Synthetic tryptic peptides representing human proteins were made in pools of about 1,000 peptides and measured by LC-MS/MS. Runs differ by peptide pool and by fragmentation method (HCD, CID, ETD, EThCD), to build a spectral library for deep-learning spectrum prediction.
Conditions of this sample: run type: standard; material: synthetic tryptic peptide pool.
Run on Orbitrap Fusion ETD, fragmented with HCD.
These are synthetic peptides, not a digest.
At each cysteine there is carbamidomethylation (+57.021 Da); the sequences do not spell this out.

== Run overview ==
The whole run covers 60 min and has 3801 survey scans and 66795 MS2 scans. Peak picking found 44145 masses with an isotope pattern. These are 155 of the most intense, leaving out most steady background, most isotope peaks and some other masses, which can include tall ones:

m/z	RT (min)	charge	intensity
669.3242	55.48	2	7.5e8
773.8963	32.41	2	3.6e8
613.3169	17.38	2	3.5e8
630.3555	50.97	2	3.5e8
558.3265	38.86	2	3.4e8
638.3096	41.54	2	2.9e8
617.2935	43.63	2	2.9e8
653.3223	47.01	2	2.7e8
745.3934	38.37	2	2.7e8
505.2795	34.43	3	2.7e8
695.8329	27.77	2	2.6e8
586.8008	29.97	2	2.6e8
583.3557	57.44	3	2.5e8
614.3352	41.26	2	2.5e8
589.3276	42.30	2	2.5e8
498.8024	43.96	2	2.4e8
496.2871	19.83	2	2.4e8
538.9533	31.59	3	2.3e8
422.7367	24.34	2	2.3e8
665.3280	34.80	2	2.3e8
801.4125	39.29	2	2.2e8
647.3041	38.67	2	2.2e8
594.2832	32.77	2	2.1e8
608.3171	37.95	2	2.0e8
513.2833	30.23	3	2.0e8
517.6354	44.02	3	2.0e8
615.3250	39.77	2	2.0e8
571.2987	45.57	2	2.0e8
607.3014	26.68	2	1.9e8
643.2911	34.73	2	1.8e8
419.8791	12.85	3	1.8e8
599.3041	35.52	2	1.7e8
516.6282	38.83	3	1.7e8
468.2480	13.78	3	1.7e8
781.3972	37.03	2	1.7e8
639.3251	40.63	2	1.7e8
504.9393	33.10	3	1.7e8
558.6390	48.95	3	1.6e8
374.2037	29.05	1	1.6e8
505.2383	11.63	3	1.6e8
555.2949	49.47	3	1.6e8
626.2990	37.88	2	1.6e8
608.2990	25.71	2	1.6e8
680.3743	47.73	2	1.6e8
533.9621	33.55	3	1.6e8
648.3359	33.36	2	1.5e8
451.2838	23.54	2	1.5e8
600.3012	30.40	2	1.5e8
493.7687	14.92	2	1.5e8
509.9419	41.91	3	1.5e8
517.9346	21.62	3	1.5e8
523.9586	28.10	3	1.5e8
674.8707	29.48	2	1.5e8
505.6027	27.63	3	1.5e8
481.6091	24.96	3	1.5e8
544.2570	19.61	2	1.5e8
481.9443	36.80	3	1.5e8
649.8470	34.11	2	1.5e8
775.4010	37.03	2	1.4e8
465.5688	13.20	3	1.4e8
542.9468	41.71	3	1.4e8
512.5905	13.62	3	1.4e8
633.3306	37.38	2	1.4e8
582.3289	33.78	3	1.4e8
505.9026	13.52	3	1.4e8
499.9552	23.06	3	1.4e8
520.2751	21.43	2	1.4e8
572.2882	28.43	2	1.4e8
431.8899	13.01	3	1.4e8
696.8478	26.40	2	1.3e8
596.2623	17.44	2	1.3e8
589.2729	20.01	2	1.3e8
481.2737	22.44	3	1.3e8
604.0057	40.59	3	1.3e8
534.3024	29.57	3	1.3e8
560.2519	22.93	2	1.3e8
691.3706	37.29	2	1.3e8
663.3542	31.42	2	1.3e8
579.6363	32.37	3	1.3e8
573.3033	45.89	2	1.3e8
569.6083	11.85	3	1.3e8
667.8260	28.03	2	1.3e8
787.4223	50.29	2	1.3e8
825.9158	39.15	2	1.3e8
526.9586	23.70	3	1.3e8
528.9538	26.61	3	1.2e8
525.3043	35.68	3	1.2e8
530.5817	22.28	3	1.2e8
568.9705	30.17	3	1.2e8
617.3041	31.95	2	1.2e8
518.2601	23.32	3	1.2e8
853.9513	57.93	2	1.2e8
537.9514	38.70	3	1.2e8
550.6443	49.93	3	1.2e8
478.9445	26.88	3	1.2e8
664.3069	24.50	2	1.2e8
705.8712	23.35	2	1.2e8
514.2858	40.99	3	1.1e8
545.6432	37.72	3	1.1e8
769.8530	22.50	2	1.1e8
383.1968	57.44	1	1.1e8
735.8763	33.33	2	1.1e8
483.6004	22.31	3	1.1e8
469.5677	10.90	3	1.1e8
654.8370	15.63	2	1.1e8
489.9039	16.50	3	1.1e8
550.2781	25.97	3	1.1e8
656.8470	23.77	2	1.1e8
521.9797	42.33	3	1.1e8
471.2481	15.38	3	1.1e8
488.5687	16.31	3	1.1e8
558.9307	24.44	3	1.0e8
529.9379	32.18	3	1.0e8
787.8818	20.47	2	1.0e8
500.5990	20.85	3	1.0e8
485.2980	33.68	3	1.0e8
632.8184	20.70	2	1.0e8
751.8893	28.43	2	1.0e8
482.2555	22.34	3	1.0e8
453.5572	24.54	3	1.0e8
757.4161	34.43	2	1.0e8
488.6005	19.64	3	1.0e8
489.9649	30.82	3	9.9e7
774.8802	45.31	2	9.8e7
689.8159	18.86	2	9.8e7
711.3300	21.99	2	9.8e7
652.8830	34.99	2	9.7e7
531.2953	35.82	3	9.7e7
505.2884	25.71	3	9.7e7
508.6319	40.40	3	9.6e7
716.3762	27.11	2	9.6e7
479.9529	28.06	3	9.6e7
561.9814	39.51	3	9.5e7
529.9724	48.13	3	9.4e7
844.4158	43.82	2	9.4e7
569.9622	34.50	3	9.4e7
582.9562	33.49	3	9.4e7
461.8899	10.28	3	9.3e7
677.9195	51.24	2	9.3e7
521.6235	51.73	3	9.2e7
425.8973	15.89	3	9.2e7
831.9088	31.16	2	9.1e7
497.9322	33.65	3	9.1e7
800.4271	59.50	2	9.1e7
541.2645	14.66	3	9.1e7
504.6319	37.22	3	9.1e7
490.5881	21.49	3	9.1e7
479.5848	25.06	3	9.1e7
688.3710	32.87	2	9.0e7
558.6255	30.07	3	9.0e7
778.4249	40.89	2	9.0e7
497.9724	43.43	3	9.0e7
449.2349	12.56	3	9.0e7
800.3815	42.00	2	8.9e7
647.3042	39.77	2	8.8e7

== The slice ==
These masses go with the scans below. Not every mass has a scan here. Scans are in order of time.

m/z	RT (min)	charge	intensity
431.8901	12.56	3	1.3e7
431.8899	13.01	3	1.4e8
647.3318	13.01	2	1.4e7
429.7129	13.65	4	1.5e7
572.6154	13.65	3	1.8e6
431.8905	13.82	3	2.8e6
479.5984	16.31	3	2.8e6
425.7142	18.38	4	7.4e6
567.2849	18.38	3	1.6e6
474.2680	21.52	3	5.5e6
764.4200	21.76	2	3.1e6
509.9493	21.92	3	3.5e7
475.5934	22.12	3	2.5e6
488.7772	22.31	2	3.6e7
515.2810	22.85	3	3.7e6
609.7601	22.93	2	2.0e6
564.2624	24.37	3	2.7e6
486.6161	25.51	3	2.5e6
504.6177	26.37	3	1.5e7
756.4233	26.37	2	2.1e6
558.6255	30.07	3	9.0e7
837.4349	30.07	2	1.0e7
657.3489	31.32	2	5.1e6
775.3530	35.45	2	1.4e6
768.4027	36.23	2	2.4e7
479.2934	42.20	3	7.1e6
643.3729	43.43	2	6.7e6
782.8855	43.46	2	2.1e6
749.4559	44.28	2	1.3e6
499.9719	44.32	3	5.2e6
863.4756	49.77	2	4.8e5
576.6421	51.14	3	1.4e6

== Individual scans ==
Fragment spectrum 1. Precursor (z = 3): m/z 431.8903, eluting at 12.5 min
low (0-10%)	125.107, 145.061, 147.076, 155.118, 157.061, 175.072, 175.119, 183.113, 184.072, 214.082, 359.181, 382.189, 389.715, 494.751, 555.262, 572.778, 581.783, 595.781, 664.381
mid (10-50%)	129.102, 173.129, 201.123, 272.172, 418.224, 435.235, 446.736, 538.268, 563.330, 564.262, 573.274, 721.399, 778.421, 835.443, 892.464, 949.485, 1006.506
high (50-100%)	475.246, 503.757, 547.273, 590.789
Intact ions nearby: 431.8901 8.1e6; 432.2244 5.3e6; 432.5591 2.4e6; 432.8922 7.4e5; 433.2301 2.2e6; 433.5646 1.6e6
Putative peptide: LSSGGGGGGTKYPR
Posterior probability: 99%
Matched peaks: 547.27 y12^2+, 503.76 y11^2+, 590.79 y13^2+, 475.25 y10^2+, 173.13 a2, 446.74 y9^2+, 272.17 y2, 435.24 y3, 201.12 b2, 418.22 y8^2+, 835.44 y8, 778.42 y7, 563.33 y4, 892.46 y9, 721.40 y6, 1006.51 y11, 538.27 y12-H2O^2+, 949.49 y10, 581.78 y13-H2O^2+, 389.72 y7^2+, 175.12 y1, 183.11 b2-H2O, 664.38 y5, 147.08 int SS-CO, 145.06 int SG, 494.75 y11-H2O^2+, 175.07 int SS, 157.06 int SS-H2O

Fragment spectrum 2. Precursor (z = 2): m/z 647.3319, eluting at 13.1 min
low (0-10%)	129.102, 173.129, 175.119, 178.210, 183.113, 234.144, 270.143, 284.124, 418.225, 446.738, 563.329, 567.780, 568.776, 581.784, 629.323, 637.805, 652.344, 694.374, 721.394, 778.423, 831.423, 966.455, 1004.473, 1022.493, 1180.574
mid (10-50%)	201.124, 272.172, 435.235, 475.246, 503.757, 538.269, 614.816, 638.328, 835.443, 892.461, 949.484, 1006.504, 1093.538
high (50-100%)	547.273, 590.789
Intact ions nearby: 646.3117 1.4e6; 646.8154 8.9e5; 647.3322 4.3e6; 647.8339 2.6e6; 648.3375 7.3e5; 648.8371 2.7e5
The same neutral mass as scan 1, at another charge. Recurring here: scan 1's y9, y9^2+, y10, y10^2+, y11, y11^2+, y12^2+ and y13^2+.
Putative peptide: LSSGGGGGGTKYPR
Posterior probability: 99%
Matched peaks: 547.27 y12^2+, 590.79 y13^2+, 503.76 y11^2+, 1093.54 y12, 272.17 y2, 638.33 precursor-H2O^2+, 1006.50 y11, 949.48 y10, 538.27 y12-H2O^2+, 892.46 y9, 475.25 y10^2+, 435.24 y3, 835.44 y8, 201.12 b2, 446.74 y9^2+, 173.13 a2, 778.42 y7, 1022.49 b12, 581.78 y13-H2O^2+, 1180.57 y13, 270.14 b3-H2O, 563.33 y4, 721.39 y6, 183.11 b2-H2O, 1004.47 b12-H2O, 418.23 y8^2+, 175.12 y1

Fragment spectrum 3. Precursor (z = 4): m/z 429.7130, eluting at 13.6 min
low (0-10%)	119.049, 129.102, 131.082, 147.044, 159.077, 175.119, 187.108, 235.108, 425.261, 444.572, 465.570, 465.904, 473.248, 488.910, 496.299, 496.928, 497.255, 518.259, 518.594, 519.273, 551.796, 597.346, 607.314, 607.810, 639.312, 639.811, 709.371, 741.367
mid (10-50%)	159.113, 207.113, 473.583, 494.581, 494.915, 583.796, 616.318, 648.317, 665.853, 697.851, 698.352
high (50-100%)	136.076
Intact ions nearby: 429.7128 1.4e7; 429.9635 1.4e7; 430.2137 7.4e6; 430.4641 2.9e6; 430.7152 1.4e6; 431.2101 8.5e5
Putative peptide: YASVEERHM[Oxidation]TAHIR
Posterior probability: 99%
Matched peaks: 136.08 immonium Y, 648.32 y10^2+, 616.32 y10-CH4SO^2+, 159.11 int SV-CO, 207.11 a2, 583.80 y9^2+, 494.92 y12^3+ isotope, 494.58 y12^3+, 665.85 y11-CH4SO^2+, 698.35 y11^2+ isotope, 697.85 y11^2+, 551.80 y9-CH4SO^2+, 235.11 b2, 187.11 int SV, 639.81 y10-H2O^2+ isotope, 175.12 y1, 597.35 y5, 465.90 y11^3+ isotope, 465.57 y11^3+, 709.37 y12-CH4SO^2+, 639.31 y10-H2O^2+, 425.26 y3, 496.30 y4, 741.37 y12^2+, 518.59 y13^3+ isotope, 519.27 y8^2+, 159.08 int AS, 131.08 int AS-CO, 518.26 y13^3+

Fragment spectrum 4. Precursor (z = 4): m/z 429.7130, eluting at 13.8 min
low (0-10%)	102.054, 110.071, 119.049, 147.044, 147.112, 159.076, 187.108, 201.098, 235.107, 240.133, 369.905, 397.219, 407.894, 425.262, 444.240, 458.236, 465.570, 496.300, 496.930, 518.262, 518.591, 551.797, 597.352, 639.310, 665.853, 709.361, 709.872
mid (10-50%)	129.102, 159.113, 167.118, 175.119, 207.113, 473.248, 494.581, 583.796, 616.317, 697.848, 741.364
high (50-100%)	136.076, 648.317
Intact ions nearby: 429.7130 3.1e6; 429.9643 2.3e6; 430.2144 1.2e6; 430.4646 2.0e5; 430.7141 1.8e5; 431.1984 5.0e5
Same precursor as scan 3 and at about the same time. Recurring here: scan 3's y5, y9^2+, y10^2+, y11^2+, y11^3+, y12^2+, y12^3+ and y13^3+.
Putative peptide: YASVEERHM[Oxidation]TAHIR
Posterior probability: 99%
Matched peaks: 136.08 immonium Y, 648.32 y10^2+, 616.32 y10-CH4SO^2+, 159.11 int SV-CO, 207.11 a2, 494.58 y12^3+, 583.80 y9^2+, 697.85 y11^2+, 175.12 y1, 741.36 y12^2+, 187.11 int SV, 665.85 y11-CH4SO^2+, 639.31 y10-H2O^2+, 551.80 y9-CH4SO^2+, 235.11 b2, 709.36 y12-CH4SO^2+, 518.59 y13^3+ isotope, 597.35 y5, 159.08 int AS, 425.26 y3, 496.30 y4, 110.07 immonium H, 709.87 y12-CH4SO^2+ isotope, 102.05 immonium E, 465.57 y11^3+, 518.26 y13^3+

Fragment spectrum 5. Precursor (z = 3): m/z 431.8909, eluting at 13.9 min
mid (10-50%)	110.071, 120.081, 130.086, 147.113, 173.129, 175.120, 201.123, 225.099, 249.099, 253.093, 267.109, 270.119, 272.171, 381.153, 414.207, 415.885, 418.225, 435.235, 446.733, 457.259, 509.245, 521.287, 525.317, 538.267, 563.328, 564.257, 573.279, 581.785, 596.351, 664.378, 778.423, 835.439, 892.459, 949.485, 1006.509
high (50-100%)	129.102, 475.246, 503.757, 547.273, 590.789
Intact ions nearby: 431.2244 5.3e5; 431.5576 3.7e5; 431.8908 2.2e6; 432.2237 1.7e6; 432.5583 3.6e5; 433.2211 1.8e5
The same neutral mass as scan 2, at another charge. Recurring here: that scan's y9, y9^2+, y10, y10^2+, y11, y11^2+, y12^2+ and y13^2+.
Putative peptide: LSSGGGGGGTKYPR
Posterior probability: 99%
Matched peaks: 547.27 y12^2+, 503.76 y11^2+, 590.79 y13^2+, 475.25 y10^2+, 173.13 a2, 272.17 y2, 446.73 y9^2+, 201.12 b2, 435.24 y3, 418.23 y8^2+, 175.12 y1, 778.42 y7, 563.33 y4, 835.44 y8, 892.46 y9, 1006.51 y11, 538.27 y12-H2O^2+, 581.79 y13-H2O^2+, 664.38 y5, 949.49 y10

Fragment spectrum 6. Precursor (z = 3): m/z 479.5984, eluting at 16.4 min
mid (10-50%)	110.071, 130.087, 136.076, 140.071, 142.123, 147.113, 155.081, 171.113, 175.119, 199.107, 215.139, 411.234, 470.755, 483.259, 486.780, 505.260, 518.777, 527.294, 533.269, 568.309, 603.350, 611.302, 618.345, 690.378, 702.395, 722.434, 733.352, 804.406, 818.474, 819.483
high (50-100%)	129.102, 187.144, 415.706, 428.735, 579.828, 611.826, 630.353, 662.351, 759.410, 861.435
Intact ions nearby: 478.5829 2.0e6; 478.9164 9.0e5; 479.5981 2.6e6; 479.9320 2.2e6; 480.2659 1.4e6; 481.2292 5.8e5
Putative peptide: ITSVAM[Oxidation]KSGGTQLK
Posterior probability: 99%
Matched peaks: 611.83 y12^2+, 662.35 y13^2+, 187.14 a2, 129.10 y1-H2O, 579.83 y12-CH4SO^2+, 630.35 y13-CH4SO^2+, 518.78 y10^2+, 147.11 y1, 690.38 y7, 215.14 b2, 486.78 y10-CH4SO^2+, 818.47 y8, 568.31 y11^2+, 603.35 y6, 130.09 y1-NH3, 483.26 y9^2+

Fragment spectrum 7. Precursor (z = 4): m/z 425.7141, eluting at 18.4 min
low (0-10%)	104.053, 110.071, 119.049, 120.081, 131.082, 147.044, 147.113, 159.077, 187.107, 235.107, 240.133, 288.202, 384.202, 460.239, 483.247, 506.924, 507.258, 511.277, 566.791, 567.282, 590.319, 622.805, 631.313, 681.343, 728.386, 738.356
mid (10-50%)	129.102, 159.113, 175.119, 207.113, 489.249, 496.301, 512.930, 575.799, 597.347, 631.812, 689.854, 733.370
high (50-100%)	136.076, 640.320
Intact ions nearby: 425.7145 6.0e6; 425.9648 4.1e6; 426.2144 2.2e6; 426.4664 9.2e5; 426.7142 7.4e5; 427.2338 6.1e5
Compared with scan 3, the neutral mass is about 16.00 Da lighter. Recurring here: that scan's b2, y1, y4 and y5. Moved by the same mass, divided by the ion's charge: that scan's y8^2+ to 511.28, y9^2+ to 575.80, y10^2+ to 640.32, y11^2+ to 689.85, y11^3+ to 460.24.
Putative peptide: YASVEERHMTAHIR
Posterior probability: 99%
Matched peaks: 136.08 immonium Y, 640.32 y10^2+, 159.11 int SV-CO, 207.11 a2, 689.85 y11^2+, 575.80 y9^2+, 733.37 y12^2+, 489.25 y12^3+, 597.35 y5, 631.81 y10-NH3^2+, 175.12 y1, 512.93 y13^3+, 496.30 y4, 631.31 y10-H2O^2+, 511.28 y8^2+, 235.11 b2, 110.07 immonium H, 460.24 y11^3+, 728.39 y6, 187.11 int SV, 159.08 int AS, 131.08 int AS-CO, 384.20 y9^3+, 104.05 immonium M, 288.20 y2, 681.34 y11-NH3^2+, 567.28 y9-NH3^2+, 566.79 y9-H2O^2+

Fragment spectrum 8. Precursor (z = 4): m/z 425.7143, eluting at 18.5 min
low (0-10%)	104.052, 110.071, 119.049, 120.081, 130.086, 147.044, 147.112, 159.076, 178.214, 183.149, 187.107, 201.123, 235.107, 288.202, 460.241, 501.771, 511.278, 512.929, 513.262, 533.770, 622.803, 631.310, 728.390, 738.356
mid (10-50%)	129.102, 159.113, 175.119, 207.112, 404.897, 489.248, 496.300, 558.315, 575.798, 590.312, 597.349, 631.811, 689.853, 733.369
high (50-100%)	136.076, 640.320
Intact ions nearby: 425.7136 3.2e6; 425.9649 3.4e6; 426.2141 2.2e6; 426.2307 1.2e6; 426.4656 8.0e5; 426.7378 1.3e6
The same precursor as scan 7 and at about the same time. The peaks in common include scan 7's y8^2+, y9^2+, y10^2+, y11^2+, y11^3+, y12^2+, y12^3+ and y13^3+.
Putative peptide: YASVEERHMTAHIR
Posterior probability: 99%
Matched peaks: 136.08 immonium Y, 640.32 y10^2+, 159.11 int SV-CO, 207.11 a2, 575.80 y9^2+, 689.85 y11^2+, 733.37 y12^2+, 489.25 y12^3+, 597.35 y5, 175.12 y1, 631.81 y10-NH3^2+, 496.30 y4, 513.26 y13^3+ isotope, 512.93 y13^3+, 511.28 y8^2+, 460.24 y11^3+, 110.07 immonium H, 631.31 y10-H2O^2+, 235.11 b2, 187.11 int SV, 728.39 y6, 159.08 int AS, 288.20 y2, 104.05 immonium M

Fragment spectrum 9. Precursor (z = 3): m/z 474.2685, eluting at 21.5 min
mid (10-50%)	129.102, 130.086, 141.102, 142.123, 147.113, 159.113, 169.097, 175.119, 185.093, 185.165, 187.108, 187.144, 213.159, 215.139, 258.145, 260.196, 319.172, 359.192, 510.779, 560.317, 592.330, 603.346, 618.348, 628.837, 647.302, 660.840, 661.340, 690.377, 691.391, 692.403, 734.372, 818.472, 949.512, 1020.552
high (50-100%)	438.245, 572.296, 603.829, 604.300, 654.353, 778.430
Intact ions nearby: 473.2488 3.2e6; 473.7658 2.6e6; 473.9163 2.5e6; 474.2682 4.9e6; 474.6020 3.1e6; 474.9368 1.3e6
Against scan 6, this peptide measures about 15.99 Da lighter. Recurring here: that scan's b2, y1, y6 and y7. Shifted by that mass, divided by the ion's charge: scan 6's y10^2+ to 510.78, y11^2+ to 560.32, y12^2+ to 603.83, y13^2+ to 654.35.
Putative peptide: ITSVAMKSGGTQLK
Posterior probability: 99%
Matched peaks: 572.30 b12-H2O^2+, 603.83 y12^2+, 654.35 y13^2+, 690.38 y7, 129.10 y1-H2O, 187.14 a2, 510.78 y10^2+, 691.39 y7 isotope, 147.11 y1, 169.10 int SV-H2O, 159.11 int SV-CO, 258.15 int SVA, 215.14 b2, 949.51 y9, 628.84 b13-H2O^2+, 1020.55 y10, 560.32 y11^2+, 603.35 y6, 187.11 int SV, 130.09 y1-NH3, 260.20 y2, 692.40 y7 2nd isotope, 359.19 int TSVA

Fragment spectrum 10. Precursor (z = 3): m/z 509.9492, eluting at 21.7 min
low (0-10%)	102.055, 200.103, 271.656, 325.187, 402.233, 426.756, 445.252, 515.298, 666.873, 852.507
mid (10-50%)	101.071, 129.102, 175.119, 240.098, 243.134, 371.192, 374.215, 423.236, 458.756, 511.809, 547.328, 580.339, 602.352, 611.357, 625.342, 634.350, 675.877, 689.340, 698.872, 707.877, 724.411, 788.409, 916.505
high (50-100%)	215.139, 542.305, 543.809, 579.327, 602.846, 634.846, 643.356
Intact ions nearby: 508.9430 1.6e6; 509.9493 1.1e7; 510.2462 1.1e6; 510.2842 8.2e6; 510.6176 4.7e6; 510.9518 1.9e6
Putative peptide: LEQAGIKVM[Oxidation]PAAQR
Posterior probability: 99%
Matched peaks: 542.31 y5, 215.14 a2, 634.85 y12-NH3^2+, 579.33 y11^2+, 643.36 y12^2+, 543.81 y10^2+, 243.13 b2, 611.36 y12-CH4SO^2+, 458.76 y8^2+, 547.33 y11-CH4SO^2+, 689.34 y6, 707.88 y13^2+, 788.41 y7, 625.34 y6-CH4SO, 724.41 y7-CH4SO, 101.07 immonium Q, 374.22 y3, 675.88 y13-CH4SO^2+, 371.19 b3, 916.51 y8, 511.81 y10-CH4SO^2+, 698.87 y13-H2O^2+, 175.12 y1, 852.51 y8-CH4SO, 445.25 y4, 515.30 y9^2+, 271.66 y5^2+, 200.10 int QA, 102.06 immonium E, 426.76 y8-CH4SO^2+

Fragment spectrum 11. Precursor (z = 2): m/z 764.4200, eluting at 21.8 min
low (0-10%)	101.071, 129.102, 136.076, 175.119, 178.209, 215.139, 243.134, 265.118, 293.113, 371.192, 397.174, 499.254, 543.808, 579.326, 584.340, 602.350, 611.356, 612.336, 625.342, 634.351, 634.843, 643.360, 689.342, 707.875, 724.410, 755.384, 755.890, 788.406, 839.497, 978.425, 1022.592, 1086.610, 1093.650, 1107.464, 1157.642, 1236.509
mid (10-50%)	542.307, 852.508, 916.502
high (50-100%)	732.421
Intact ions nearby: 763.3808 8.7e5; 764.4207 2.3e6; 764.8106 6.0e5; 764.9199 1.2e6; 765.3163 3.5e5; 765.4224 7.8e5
Same neutral mass as scan 10, in a different charge state and at about the same time. Shared peaks include that scan's y5, y6, y7, y8, y10^2+, y11^2+, y12^2+ and y13^2+.
Putative peptide: LEQAGIKVM[Oxidation]PAAQR
Posterior probability: 99%
Matched peaks: 732.42 precursor-CH4SO^2+, 542.31 y5, 916.50 y8, 852.51 y8-CH4SO, 643.36 y12^2+, 788.41 y7, 243.13 b2, 371.19 b3, 611.36 y12-CH4SO^2+, 724.41 y7-CH4SO, 689.34 y6, 499.25 b5, 625.34 y6-CH4SO, 634.84 y12-NH3^2+, 839.50 b8, 1086.61 y10, 612.34 b6, 215.14 a2, 175.12 y1, 707.88 y13^2+, 1157.64 y11, 1093.65 y11-CH4SO, 579.33 y11^2+, 584.34 a6, 101.07 immonium Q, 543.81 y10^2+

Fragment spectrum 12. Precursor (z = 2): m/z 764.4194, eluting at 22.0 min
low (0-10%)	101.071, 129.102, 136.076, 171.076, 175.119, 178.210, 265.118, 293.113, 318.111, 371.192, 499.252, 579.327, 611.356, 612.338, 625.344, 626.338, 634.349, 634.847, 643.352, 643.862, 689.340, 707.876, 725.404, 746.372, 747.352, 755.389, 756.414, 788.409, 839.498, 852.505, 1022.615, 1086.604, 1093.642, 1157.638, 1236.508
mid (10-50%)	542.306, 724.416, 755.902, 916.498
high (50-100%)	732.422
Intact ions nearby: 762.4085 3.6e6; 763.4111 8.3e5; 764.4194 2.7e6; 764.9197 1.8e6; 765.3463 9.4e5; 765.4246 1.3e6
Same precursor as scan 11 and at about the same time. Shared peaks include that scan's y6, y7, y8, y10, y11, y11^2+, y12^2+ and y13^2+.
Putative peptide: LEQAGIKVM[Oxidation]PAAQR
Posterior probability: 99%
Matched peaks: 732.42 precursor-CH4SO^2+, 755.90 precursor-NH3^2+, 916.50 y8, 542.31 y5, 724.42 y7-CH4SO, 371.19 b3, 852.51 y8-CH4SO, 643.35 y12^2+, 625.34 y6-CH4SO, 788.41 y7, 1022.62 y10-CH4SO, 1086.60 y10, 689.34 y6, 756.41 precursor-NH3^2+ isotope, 634.85 y12-NH3^2+, 499.25 b5, 612.34 b6, 611.36 y12-CH4SO^2+, 643.86 y12^2+ isotope, 579.33 y11^2+, 175.12 y1, 839.50 b8, 707.88 y13^2+, 1093.64 y11-CH4SO, 626.34 y6-CH4SO isotope, 1157.64 y11, 101.07 immonium Q

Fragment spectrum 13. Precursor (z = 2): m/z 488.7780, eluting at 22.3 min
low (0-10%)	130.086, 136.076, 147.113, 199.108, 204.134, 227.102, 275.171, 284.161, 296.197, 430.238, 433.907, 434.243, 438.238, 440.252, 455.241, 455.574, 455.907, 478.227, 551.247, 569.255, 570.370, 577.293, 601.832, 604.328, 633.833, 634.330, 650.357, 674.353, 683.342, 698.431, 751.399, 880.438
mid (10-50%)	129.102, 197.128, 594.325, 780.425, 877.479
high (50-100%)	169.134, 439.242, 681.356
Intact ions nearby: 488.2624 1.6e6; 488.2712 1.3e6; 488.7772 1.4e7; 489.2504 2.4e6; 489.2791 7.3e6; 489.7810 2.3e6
Putative peptide: VPVSGVYAGK
Posterior probability: 99%
Matched peaks: 439.24 y9^2+, 681.36 y7, 169.13 a2, 197.13 b2, 780.43 y8, 877.48 y9, 129.10 y1-H2O, 594.33 y6, 438.24 y4, 275.17 y3, 136.08 immonium Y, 430.24 y9-H2O^2+, 147.11 y1, 204.13 y2, 284.16 int PVS, 440.25 b5, 130.09 y1-NH3, 577.29 y6-NH3, 296.20 b3

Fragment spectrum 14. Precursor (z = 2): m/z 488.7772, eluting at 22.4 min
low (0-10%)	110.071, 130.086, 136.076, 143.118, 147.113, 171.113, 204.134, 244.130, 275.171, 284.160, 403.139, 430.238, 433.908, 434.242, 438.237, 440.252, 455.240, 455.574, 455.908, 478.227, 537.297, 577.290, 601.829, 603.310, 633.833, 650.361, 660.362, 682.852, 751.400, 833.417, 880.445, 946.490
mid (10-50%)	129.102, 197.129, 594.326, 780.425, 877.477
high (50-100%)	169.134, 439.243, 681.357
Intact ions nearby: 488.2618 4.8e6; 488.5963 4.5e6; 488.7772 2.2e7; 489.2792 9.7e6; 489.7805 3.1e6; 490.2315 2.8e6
Same precursor as scan 13 and at about the same time. Shared peaks include scan 13's y2, y3, y4, y6, y7, y8, y9 and y9^2+.
Putative peptide: VPVSGVYAGK
Posterior probability: 99%
Matched peaks: 439.24 y9^2+, 681.36 y7, 169.13 a2, 780.43 y8, 197.13 b2, 877.48 y9, 129.10 y1-H2O, 594.33 y6, 438.24 y4, 275.17 y3, 430.24 y9-H2O^2+, 204.13 y2, 136.08 immonium Y, 147.11 y1, 440.25 b5, 284.16 int PVS, 603.31 int PVSGVY, 130.09 y1-NH3, 244.13 int VSG, 537.30 y5

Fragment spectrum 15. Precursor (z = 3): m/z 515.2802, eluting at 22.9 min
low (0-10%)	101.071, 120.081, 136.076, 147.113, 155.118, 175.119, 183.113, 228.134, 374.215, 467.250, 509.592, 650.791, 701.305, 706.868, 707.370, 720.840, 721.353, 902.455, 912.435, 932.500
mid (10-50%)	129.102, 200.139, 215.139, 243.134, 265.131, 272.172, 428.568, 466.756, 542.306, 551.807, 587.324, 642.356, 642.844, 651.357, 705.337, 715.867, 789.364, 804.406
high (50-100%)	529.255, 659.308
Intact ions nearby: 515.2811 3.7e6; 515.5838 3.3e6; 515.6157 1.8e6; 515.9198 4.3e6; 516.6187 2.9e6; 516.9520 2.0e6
Relative to scan 10, this peptide measures about 15.99 Da heavier. The peaks in common include that scan's b2, y1, y3 and y5. Moved by the same mass, divided by the ion's charge: scan 10's y6 to 705.34, y7 to 804.41, y8 to 932.50, y8^2+ to 466.76, y10^2+ to 551.81.
Putative peptide: LEQAGIKVM[Dioxidation]PAAQR
Posterior probability: 90%
Matched peaks: 642.84 y12-NH3^2+, 587.32 y11^2+, 215.14 a2, 651.36 y12^2+, 542.31 y5, 715.87 y13^2+, 551.81 y10^2+, 804.41 y7, 243.13 b2, 705.34 y6, 466.76 y8^2+, 101.07 immonium Q, 932.50 y8, 175.12 y1, 707.37 y13-NH3^2+, 467.25 y8^2+ isotope, 706.87 y13-H2O^2+, 374.22 y3

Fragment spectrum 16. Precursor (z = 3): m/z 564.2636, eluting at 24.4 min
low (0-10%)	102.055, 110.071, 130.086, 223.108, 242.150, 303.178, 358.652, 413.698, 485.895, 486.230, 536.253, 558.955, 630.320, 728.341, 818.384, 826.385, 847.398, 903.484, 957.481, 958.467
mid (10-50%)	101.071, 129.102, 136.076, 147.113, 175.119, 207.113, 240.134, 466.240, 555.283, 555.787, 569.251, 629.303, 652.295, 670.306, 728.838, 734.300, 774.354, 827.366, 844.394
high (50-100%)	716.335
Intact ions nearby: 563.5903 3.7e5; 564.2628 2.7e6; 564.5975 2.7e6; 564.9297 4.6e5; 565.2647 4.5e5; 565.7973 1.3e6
Putative peptide: EKEEAM[Oxidation]IQSYYQR
Posterior probability: 99%
Matched peaks: 716.34 y5, 136.08 immonium Y, 844.39 y6, 466.24 y3, 629.30 y4, 734.30 b6, 827.37 y6-NH3, 175.12 y1, 569.25 b5-H2O, 670.31 b6-CH4SO, 240.13 b2-H2O, 101.07 immonium Q, 957.48 y7, 826.39 y6-H2O, 413.70 y6-H2O^2+, 102.06 a1, 242.15 int IQ, 303.18 y2, 358.65 b6-H2O^2+

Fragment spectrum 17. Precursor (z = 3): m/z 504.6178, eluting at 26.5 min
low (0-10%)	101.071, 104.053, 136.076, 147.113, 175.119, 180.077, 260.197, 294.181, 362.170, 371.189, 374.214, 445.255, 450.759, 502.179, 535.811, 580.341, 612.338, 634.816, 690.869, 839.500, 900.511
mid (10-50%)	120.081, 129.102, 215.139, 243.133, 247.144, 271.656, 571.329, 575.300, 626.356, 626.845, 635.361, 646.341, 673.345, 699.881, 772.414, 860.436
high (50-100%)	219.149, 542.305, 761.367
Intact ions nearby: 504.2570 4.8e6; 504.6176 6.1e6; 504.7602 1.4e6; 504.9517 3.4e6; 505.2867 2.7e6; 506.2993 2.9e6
Against scan 12, the neutral mass is about 15.99 Da lighter. The peaks in common include scan 12's b3, b6, b8, y1 and y5. Shifted by that mass, divided by the ion's charge: scan 12's y6 to 673.35, y7 to 772.41, y8 to 900.51, y11^2+ to 571.33, y12^2+ to 635.36.
Putative peptide: LEQAGIKVMPAAQR
Posterior probability: 99%
Matched peaks: 542.31 y5, 215.14 a2, 626.85 y12-NH3^2+, 635.36 y12^2+, 673.35 y6, 699.88 y13^2+, 571.33 y11^2+, 772.41 y7, 271.66 y5^2+, 243.13 b2, 900.51 y8, 839.50 b8, 175.12 y1, 690.87 y13-H2O^2+, 450.76 y8^2+, 445.26 y4, 535.81 y10^2+, 101.07 immonium Q, 104.05 immonium M, 374.21 y3, 612.34 b6, 371.19 b3

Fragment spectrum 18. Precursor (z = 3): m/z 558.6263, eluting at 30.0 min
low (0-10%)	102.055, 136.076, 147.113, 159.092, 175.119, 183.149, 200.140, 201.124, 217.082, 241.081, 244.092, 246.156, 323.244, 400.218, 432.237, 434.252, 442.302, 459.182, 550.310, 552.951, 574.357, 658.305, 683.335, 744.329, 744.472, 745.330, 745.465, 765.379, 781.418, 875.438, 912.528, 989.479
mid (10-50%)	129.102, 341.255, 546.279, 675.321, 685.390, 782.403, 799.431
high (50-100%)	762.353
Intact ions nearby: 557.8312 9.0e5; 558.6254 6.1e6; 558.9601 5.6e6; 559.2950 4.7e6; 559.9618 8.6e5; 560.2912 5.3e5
Putative peptide: KLVTDQNISENWAR
Posterior probability: 99%
Matched peaks: 762.35 y6, 799.43 b7, 675.32 y5, 546.28 y4, 685.39 b6, 782.40 b7-NH3, 341.26 b3, 175.12 y1, 432.24 y3, 875.44 y7, 246.16 y2, 217.08 int TD, 745.33 y6-NH3, 400.22 b7^2+, 442.30 b4, 201.12 int VT, 159.09 immonium W, 552.95 precursor-NH3^3+, 323.24 b3-H2O, 459.18 int TDQN, 989.48 y8, 781.42 b7-H2O, 102.06 immonium E, 244.09 int DQ

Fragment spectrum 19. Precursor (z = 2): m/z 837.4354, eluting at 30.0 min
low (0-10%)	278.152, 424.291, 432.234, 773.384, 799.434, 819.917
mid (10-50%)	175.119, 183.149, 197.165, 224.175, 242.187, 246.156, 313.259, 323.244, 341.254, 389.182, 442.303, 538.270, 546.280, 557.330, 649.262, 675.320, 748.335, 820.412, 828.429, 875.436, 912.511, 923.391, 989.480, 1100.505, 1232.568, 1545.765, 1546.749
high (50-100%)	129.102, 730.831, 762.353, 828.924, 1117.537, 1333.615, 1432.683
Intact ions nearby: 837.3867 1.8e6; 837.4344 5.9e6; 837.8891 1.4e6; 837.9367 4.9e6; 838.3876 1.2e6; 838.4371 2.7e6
Same neutral mass as scan 18, in a different charge state and at about the same time. Recurring here: scan 18's y1, y2, y3, y4, y5, y6, y7 and y8.
Putative peptide: KLVTDQNISENWAR
Posterior probability: 99%
Matched peaks: 1333.62 y11, 828.92 precursor-NH3^2+, 762.35 y6, 1432.68 y12, 1117.54 y9, 1232.57 y10, 828.43 precursor-H2O^2+, 341.25 b3, 989.48 y8, 557.33 b5, 875.44 y7, 546.28 y4, 1545.77 y13, 323.24 b3-H2O, 175.12 y1, 242.19 b2, 912.51 b8, 1100.51 y9-NH3, 1546.75 y13 isotope, 442.30 b4, 675.32 y5, 246.16 y2, 313.26 a3, 224.18 b2-H2O, 424.29 b4-H2O, 432.23 y3, 799.43 b7, 773.38 y13^2+

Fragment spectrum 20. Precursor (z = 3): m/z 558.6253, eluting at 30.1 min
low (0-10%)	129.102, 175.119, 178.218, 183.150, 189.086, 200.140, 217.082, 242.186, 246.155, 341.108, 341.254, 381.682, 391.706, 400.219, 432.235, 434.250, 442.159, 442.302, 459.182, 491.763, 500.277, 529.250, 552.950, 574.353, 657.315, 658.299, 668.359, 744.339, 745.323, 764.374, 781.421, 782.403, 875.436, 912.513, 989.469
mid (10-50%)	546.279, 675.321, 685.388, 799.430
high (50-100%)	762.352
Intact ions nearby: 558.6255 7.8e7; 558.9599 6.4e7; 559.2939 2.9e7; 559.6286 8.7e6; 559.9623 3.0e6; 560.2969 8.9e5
The same neutral mass as scan 19, in a different charge state and at about the same time. Recurring here: scan 19's b8, y1, y2, y3, y4, y5, y6 and y7.
Putative peptide: KLVTDQNISENWAR
Posterior probability: 99%
Matched peaks: 762.35 y6, 799.43 b7, 675.32 y5, 546.28 y4, 685.39 b6, 782.40 b7-NH3, 341.25 b3, 875.44 y7, 175.12 y1, 246.16 y2, 432.24 y3, 764.37 y13-H2O^2+, 745.32 y6-NH3, 744.34 y6-H2O, 400.22 b7^2+, 912.51 b8, 491.76 b9-NH3^2+, 217.08 int TD, 442.30 b4, 459.18 int TDQN, 529.25 y4-NH3, 658.30 y5-NH3, 242.19 b2, 668.36 b6-NH3, 381.68 y6^2+, 500.28 b9^2+, 552.95 precursor-NH3^3+, 189.09 int TD-CO, 391.71 b7-NH3^2+, 781.42 b7-H2O, 657.32 y5-H2O

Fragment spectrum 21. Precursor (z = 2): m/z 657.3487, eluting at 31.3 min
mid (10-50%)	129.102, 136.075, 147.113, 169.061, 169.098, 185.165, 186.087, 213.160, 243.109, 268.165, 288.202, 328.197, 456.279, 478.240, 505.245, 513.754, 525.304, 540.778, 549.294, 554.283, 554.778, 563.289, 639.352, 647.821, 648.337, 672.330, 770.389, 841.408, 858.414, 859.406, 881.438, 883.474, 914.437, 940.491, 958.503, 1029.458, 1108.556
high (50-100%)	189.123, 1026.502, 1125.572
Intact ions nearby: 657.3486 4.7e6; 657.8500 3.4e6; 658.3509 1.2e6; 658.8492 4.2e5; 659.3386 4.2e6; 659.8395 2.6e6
Putative peptide: GQGIMNKEPAVIG
Posterior probability: 99%
Matched peaks: 1125.57 b11, 189.12 y2, 1026.50 b10, 858.41 b8, 186.09 b2, 513.75 b10^2+, 563.29 b11^2+, 243.11 b3, 958.50 y9, 185.17 int VI-CO, 554.78 b11-NH3^2+, 505.25 b10-NH3^2+, 554.28 b11-H2O^2+, 169.10 int PA, 940.49 y9-H2O, 268.17 int PAV, 169.06 b2-NH3, 859.41 b8 isotope, 648.34 precursor-H2O^2+, 213.16 int VI, 456.28 y5, 478.24 b9^2+

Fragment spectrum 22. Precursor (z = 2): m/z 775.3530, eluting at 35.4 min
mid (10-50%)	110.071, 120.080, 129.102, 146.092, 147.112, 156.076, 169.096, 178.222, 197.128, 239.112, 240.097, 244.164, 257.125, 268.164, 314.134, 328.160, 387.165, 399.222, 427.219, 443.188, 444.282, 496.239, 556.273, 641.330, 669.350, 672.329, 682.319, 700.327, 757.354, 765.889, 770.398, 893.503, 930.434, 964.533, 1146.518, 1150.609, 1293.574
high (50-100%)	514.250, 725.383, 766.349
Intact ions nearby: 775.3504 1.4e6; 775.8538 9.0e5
Putative peptide: QQFSECTLIDATH
Posterior probability: 99%
Matched peaks: 766.35 precursor-H2O^2+, 156.08 y1, 257.13 b2, 930.43 y8, 443.19 y4, 1146.52 y10, 240.10 b2-NH3, 1293.57 b11, 556.27 y5, 239.11 b2-H2O, 770.40 y7, 120.08 immonium F, 387.17 b3-NH3, 328.16 y3, 669.35 y6, 110.07 immonium H

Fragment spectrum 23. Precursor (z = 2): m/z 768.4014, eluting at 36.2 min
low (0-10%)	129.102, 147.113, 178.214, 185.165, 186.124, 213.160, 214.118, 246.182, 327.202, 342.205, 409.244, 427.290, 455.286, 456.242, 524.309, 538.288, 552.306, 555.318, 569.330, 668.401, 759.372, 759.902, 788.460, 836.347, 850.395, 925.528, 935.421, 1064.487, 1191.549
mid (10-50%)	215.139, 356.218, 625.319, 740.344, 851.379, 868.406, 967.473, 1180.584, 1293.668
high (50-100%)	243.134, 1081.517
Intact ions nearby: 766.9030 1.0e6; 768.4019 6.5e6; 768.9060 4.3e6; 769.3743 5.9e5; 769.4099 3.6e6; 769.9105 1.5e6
Putative peptide: IEIVNVQDSEYVK
Posterior probability: 99%
Matched peaks: 243.13 b2, 1081.52 y9, 356.22 b3, 1180.58 y10, 868.41 y7, 215.14 a2, 967.47 y8, 1293.67 y11, 740.34 y6, 625.32 y5, 851.38 y7-NH3, 185.17 int IV-CO, 409.24 y3, 213.16 int IV, 327.20 int IVN, 147.11 y1, 129.10 y1-H2O, 538.29 y4, 214.12 int VN, 1064.49 y9-NH3, 552.31 b5-NH3, 456.24 int EIVN, 455.29 b4, 850.40 y7-H2O, 342.21 int EIV, 246.18 y2, 569.33 b5, 668.40 b6, 427.29 a4, 186.12 int VN-CO

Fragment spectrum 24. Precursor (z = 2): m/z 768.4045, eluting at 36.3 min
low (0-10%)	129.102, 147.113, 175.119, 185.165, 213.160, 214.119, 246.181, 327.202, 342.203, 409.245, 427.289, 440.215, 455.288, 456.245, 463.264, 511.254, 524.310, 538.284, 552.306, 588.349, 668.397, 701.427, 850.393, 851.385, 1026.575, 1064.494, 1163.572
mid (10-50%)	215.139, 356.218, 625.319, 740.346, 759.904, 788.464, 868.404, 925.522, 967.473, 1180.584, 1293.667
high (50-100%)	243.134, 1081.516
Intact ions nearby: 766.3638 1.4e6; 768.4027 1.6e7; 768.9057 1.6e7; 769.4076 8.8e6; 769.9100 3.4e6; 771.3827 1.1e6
The same precursor as scan 23 and at about the same time. Shared peaks include that scan's y4, y5, y6, y7, y8, y9, y10 and y11.
Putative peptide: IEIVNVQDSEYVK
Posterior probability: 99%
Matched peaks: 243.13 b2, 1081.52 y9, 356.22 b3, 1180.58 y10, 868.40 y7, 215.14 a2, 967.47 y8, 1293.67 y11, 740.35 y6, 625.32 y5, 851.39 y7-NH3, 185.17 int IV-CO, 409.25 y3, 147.11 y1, 213.16 int IV, 246.18 y2, 327.20 int IVN, 214.12 int VN, 455.29 b4, 538.28 y4, 552.31 b5-NH3, 1064.49 y9-NH3, 129.10 y1-H2O, 456.25 int EIVN, 850.39 y7-H2O, 668.40 b6, 342.20 int EIV, 427.29 a4

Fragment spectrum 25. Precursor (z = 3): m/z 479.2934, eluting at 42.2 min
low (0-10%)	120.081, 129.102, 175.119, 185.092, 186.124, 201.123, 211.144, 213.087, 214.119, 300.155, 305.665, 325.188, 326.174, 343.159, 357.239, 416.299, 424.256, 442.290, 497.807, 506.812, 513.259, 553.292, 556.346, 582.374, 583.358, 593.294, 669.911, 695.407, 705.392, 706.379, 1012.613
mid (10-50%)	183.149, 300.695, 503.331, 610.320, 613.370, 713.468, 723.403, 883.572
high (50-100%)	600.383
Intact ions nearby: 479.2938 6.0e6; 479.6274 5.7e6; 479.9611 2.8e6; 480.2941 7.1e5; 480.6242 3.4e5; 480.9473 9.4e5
Putative peptide: PINVEGLLPSKIR
Posterior probability: 99%
Matched peaks: 600.38 y5, 300.70 y5^2+, 183.15 a2, 610.32 b6, 503.33 y4, 723.40 b7, 613.37 y11^2+, 713.47 y6, 883.57 y8, 1012.61 y9, 325.19 b3, 556.35 y10^2+, 695.41 a7, 506.81 y9^2+, 211.14 b2, 186.12 int NV-CO, 593.29 b6-NH3, 706.38 b7-NH3, 424.26 b4, 214.12 int NV, 442.29 y8^2+, 175.12 y1, 669.91 y12^2+, 357.24 y6^2+, 185.09 int PS, 300.16 int EGL, 416.30 y3, 705.39 b7-H2O, 583.36 y5-NH3, 582.37 y5-H2O, 343.16 int NVE, 497.81 y9-H2O^2+

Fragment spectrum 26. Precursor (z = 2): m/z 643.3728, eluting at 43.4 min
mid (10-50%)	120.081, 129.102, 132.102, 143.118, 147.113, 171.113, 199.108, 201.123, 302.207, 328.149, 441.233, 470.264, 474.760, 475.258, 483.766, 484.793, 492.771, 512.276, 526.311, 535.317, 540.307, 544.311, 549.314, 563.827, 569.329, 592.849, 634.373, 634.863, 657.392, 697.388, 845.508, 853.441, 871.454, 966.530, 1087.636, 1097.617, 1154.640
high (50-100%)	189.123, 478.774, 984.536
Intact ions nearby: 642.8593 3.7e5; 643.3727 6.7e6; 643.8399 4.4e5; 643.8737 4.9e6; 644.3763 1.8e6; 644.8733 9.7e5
Putative peptide: TPELKQSSLLGL
Posterior probability: 99%
Matched peaks: 984.54 b9, 189.12 y2, 171.11 a2, 535.32 y10-H2O^2+, 302.21 y3, 483.77 b9-H2O^2+, 966.53 b9-H2O, 492.77 b9^2+, 1097.62 b10, 132.10 y1, 199.11 b2, 328.15 b3, 592.85 y11^2+, 871.45 b8, 549.31 b10^2+, 845.51 y8, 569.33 b5, 441.23 b4, 634.37 precursor-H2O^2+, 540.31 b10-H2O^2+, 201.12 int SL, 634.86 precursor-NH3^2+, 853.44 b8-H2O, 697.39 b6, 1087.64 y10, 1154.64 b11

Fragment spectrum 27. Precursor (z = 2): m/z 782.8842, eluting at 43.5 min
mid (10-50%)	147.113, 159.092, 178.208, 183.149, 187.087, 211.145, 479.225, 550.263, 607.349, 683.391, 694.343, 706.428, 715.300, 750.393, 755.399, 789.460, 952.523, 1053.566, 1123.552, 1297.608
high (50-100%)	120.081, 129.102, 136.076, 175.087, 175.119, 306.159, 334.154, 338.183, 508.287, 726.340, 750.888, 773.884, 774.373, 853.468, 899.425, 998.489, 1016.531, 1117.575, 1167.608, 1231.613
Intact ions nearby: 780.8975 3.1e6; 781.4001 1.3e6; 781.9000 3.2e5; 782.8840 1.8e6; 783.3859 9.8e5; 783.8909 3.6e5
Putative peptide: FWNTYM[Oxidation]VVYVAR
Posterior probability: 99%
Matched peaks: 334.15 b2, 1231.61 y10, 306.16 a2, 1167.61 y10-CH4SO, 774.37 precursor-NH3^2+, 175.12 y1, 750.89 precursor-CH4SO^2+, 1016.53 y8, 773.88 precursor-H2O^2+, 1117.58 y9, 120.08 immonium F, 853.47 y7, 136.08 immonium Y, 508.29 y4, 952.52 y8-CH4SO, 706.43 y6, 789.46 y7-CH4SO, 1053.57 y9-CH4SO, 159.09 immonium W, 607.35 y5

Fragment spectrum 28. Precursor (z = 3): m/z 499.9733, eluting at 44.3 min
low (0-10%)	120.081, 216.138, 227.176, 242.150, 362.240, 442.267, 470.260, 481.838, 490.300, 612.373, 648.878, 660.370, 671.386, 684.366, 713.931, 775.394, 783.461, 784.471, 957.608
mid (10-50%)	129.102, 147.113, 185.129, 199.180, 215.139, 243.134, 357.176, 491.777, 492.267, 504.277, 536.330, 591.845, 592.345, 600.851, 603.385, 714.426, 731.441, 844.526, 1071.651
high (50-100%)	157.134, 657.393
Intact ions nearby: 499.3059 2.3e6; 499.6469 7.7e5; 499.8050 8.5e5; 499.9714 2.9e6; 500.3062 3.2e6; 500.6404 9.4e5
Putative peptide: KGALLDSVVILGGQK
Posterior probability: 85%
Could also be: ALIEQKLNEAKIK, 10%
More than one sequence is compatible with the scan.
Matched peaks for the leading candidate: 129.10 y1-H2O, 147.11 y1, 490.30 b10-NH3^2+, 612.37 b13^2+, 120.08 b3-H2O^2+, 442.27 b9^2+

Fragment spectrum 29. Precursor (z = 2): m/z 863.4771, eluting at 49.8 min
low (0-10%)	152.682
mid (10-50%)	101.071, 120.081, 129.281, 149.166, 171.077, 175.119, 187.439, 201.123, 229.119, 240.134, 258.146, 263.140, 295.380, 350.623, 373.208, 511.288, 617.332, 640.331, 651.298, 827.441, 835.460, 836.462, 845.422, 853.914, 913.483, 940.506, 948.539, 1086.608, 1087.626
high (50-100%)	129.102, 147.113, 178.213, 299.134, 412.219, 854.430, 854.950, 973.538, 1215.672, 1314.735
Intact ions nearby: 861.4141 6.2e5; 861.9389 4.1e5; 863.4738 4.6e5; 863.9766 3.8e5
Putative peptide: no confident match

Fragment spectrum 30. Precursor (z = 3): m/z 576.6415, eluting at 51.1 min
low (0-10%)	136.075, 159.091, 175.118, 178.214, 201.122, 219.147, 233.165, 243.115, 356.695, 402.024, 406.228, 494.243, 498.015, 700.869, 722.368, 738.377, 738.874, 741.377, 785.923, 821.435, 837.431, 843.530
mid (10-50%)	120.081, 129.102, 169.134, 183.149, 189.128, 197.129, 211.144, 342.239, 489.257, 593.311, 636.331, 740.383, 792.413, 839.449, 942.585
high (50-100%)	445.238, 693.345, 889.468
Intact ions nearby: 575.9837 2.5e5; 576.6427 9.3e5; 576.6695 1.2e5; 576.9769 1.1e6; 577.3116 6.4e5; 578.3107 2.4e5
Putative peptide: VFKMSFVPVGFWQR
Posterior probability: 99%
Matched peaks: 693.35 y5, 889.47 y7, 445.24 y7^2+, 169.13 int VP-CO, 792.41 y6, 740.38 b6, 120.08 immonium F, 839.45 b7, 197.13 int VP, 593.31 b5, 489.26 y3, 636.33 y4, 741.38 b6 isotope, 175.12 y1, 821.44 b7-H2O, 494.24 int FKMS, 219.15 a2, 722.37 b6-H2O, 159.09 immonium W

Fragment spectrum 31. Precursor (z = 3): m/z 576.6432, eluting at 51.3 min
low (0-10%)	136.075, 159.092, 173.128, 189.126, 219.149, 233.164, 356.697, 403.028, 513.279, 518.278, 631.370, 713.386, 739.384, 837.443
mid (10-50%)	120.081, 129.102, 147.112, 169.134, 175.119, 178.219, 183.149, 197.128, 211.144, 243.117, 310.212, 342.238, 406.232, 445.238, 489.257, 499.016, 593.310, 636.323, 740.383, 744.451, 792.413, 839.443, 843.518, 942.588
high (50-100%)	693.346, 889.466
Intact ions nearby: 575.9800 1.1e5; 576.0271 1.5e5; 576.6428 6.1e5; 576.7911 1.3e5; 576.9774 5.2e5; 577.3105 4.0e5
The same precursor as scan 30 and at about the same time. Recurring here: that scan's b7, y1, y3, y4, y5, y6, y7 and y7^2+.
Putative peptide: VFKMSFVPVGFWQR
Posterior probability: 99%
Matched peaks: 693.35 y5, 889.47 y7, 445.24 y7^2+, 169.13 int VP-CO, 120.08 immonium F, 792.41 y6, 740.38 b6, 839.44 b7, 197.13 int VP, 489.26 y3, 593.31 b5, 636.32 y4, 175.12 y1, 159.09 immonium W, 219.15 a2

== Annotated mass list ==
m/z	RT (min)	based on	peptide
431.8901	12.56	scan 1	LSSGGGGGGTKYPR
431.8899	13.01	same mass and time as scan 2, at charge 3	LSSGGGGGGTKYPR
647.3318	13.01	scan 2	LSSGGGGGGTKYPR
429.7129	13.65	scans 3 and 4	YASVEERHM[Oxidation]TAHIR
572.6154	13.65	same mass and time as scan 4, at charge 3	YASVEERHM[Oxidation]TAHIR
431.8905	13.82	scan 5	LSSGGGGGGTKYPR
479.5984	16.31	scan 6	ITSVAM[Oxidation]KSGGTQLK
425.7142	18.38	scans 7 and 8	YASVEERHMTAHIR
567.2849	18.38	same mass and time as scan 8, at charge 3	YASVEERHMTAHIR
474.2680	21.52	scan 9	ITSVAMKSGGTQLK
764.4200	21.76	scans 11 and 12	LEQAGIKVM[Oxidation]PAAQR
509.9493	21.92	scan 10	LEQAGIKVM[Oxidation]PAAQR
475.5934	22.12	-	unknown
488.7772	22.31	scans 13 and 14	VPVSGVYAGK
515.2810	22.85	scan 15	LEQAGIKVM[Dioxidation]PAAQR
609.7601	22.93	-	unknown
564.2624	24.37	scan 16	EKEEAM[Oxidation]IQSYYQR
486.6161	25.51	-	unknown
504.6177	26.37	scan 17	LEQAGIKVMPAAQR
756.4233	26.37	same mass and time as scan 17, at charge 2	LEQAGIKVMPAAQR
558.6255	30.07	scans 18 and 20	KLVTDQNISENWAR
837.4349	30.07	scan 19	KLVTDQNISENWAR
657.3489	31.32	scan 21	GQGIMNKEPAVIG
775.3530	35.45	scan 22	QQFSECTLIDATH
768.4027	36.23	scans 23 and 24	IEIVNVQDSEYVK
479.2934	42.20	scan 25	PINVEGLLPSKIR
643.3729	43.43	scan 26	TPELKQSSLLGL
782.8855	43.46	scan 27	FWNTYM[Oxidation]VVYVAR
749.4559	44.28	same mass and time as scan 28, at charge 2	KGALLDSVVILGGQK
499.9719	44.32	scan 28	KGALLDSVVILGGQK
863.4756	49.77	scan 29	unknown
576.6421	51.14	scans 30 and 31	VFKMSFVPVGFWQR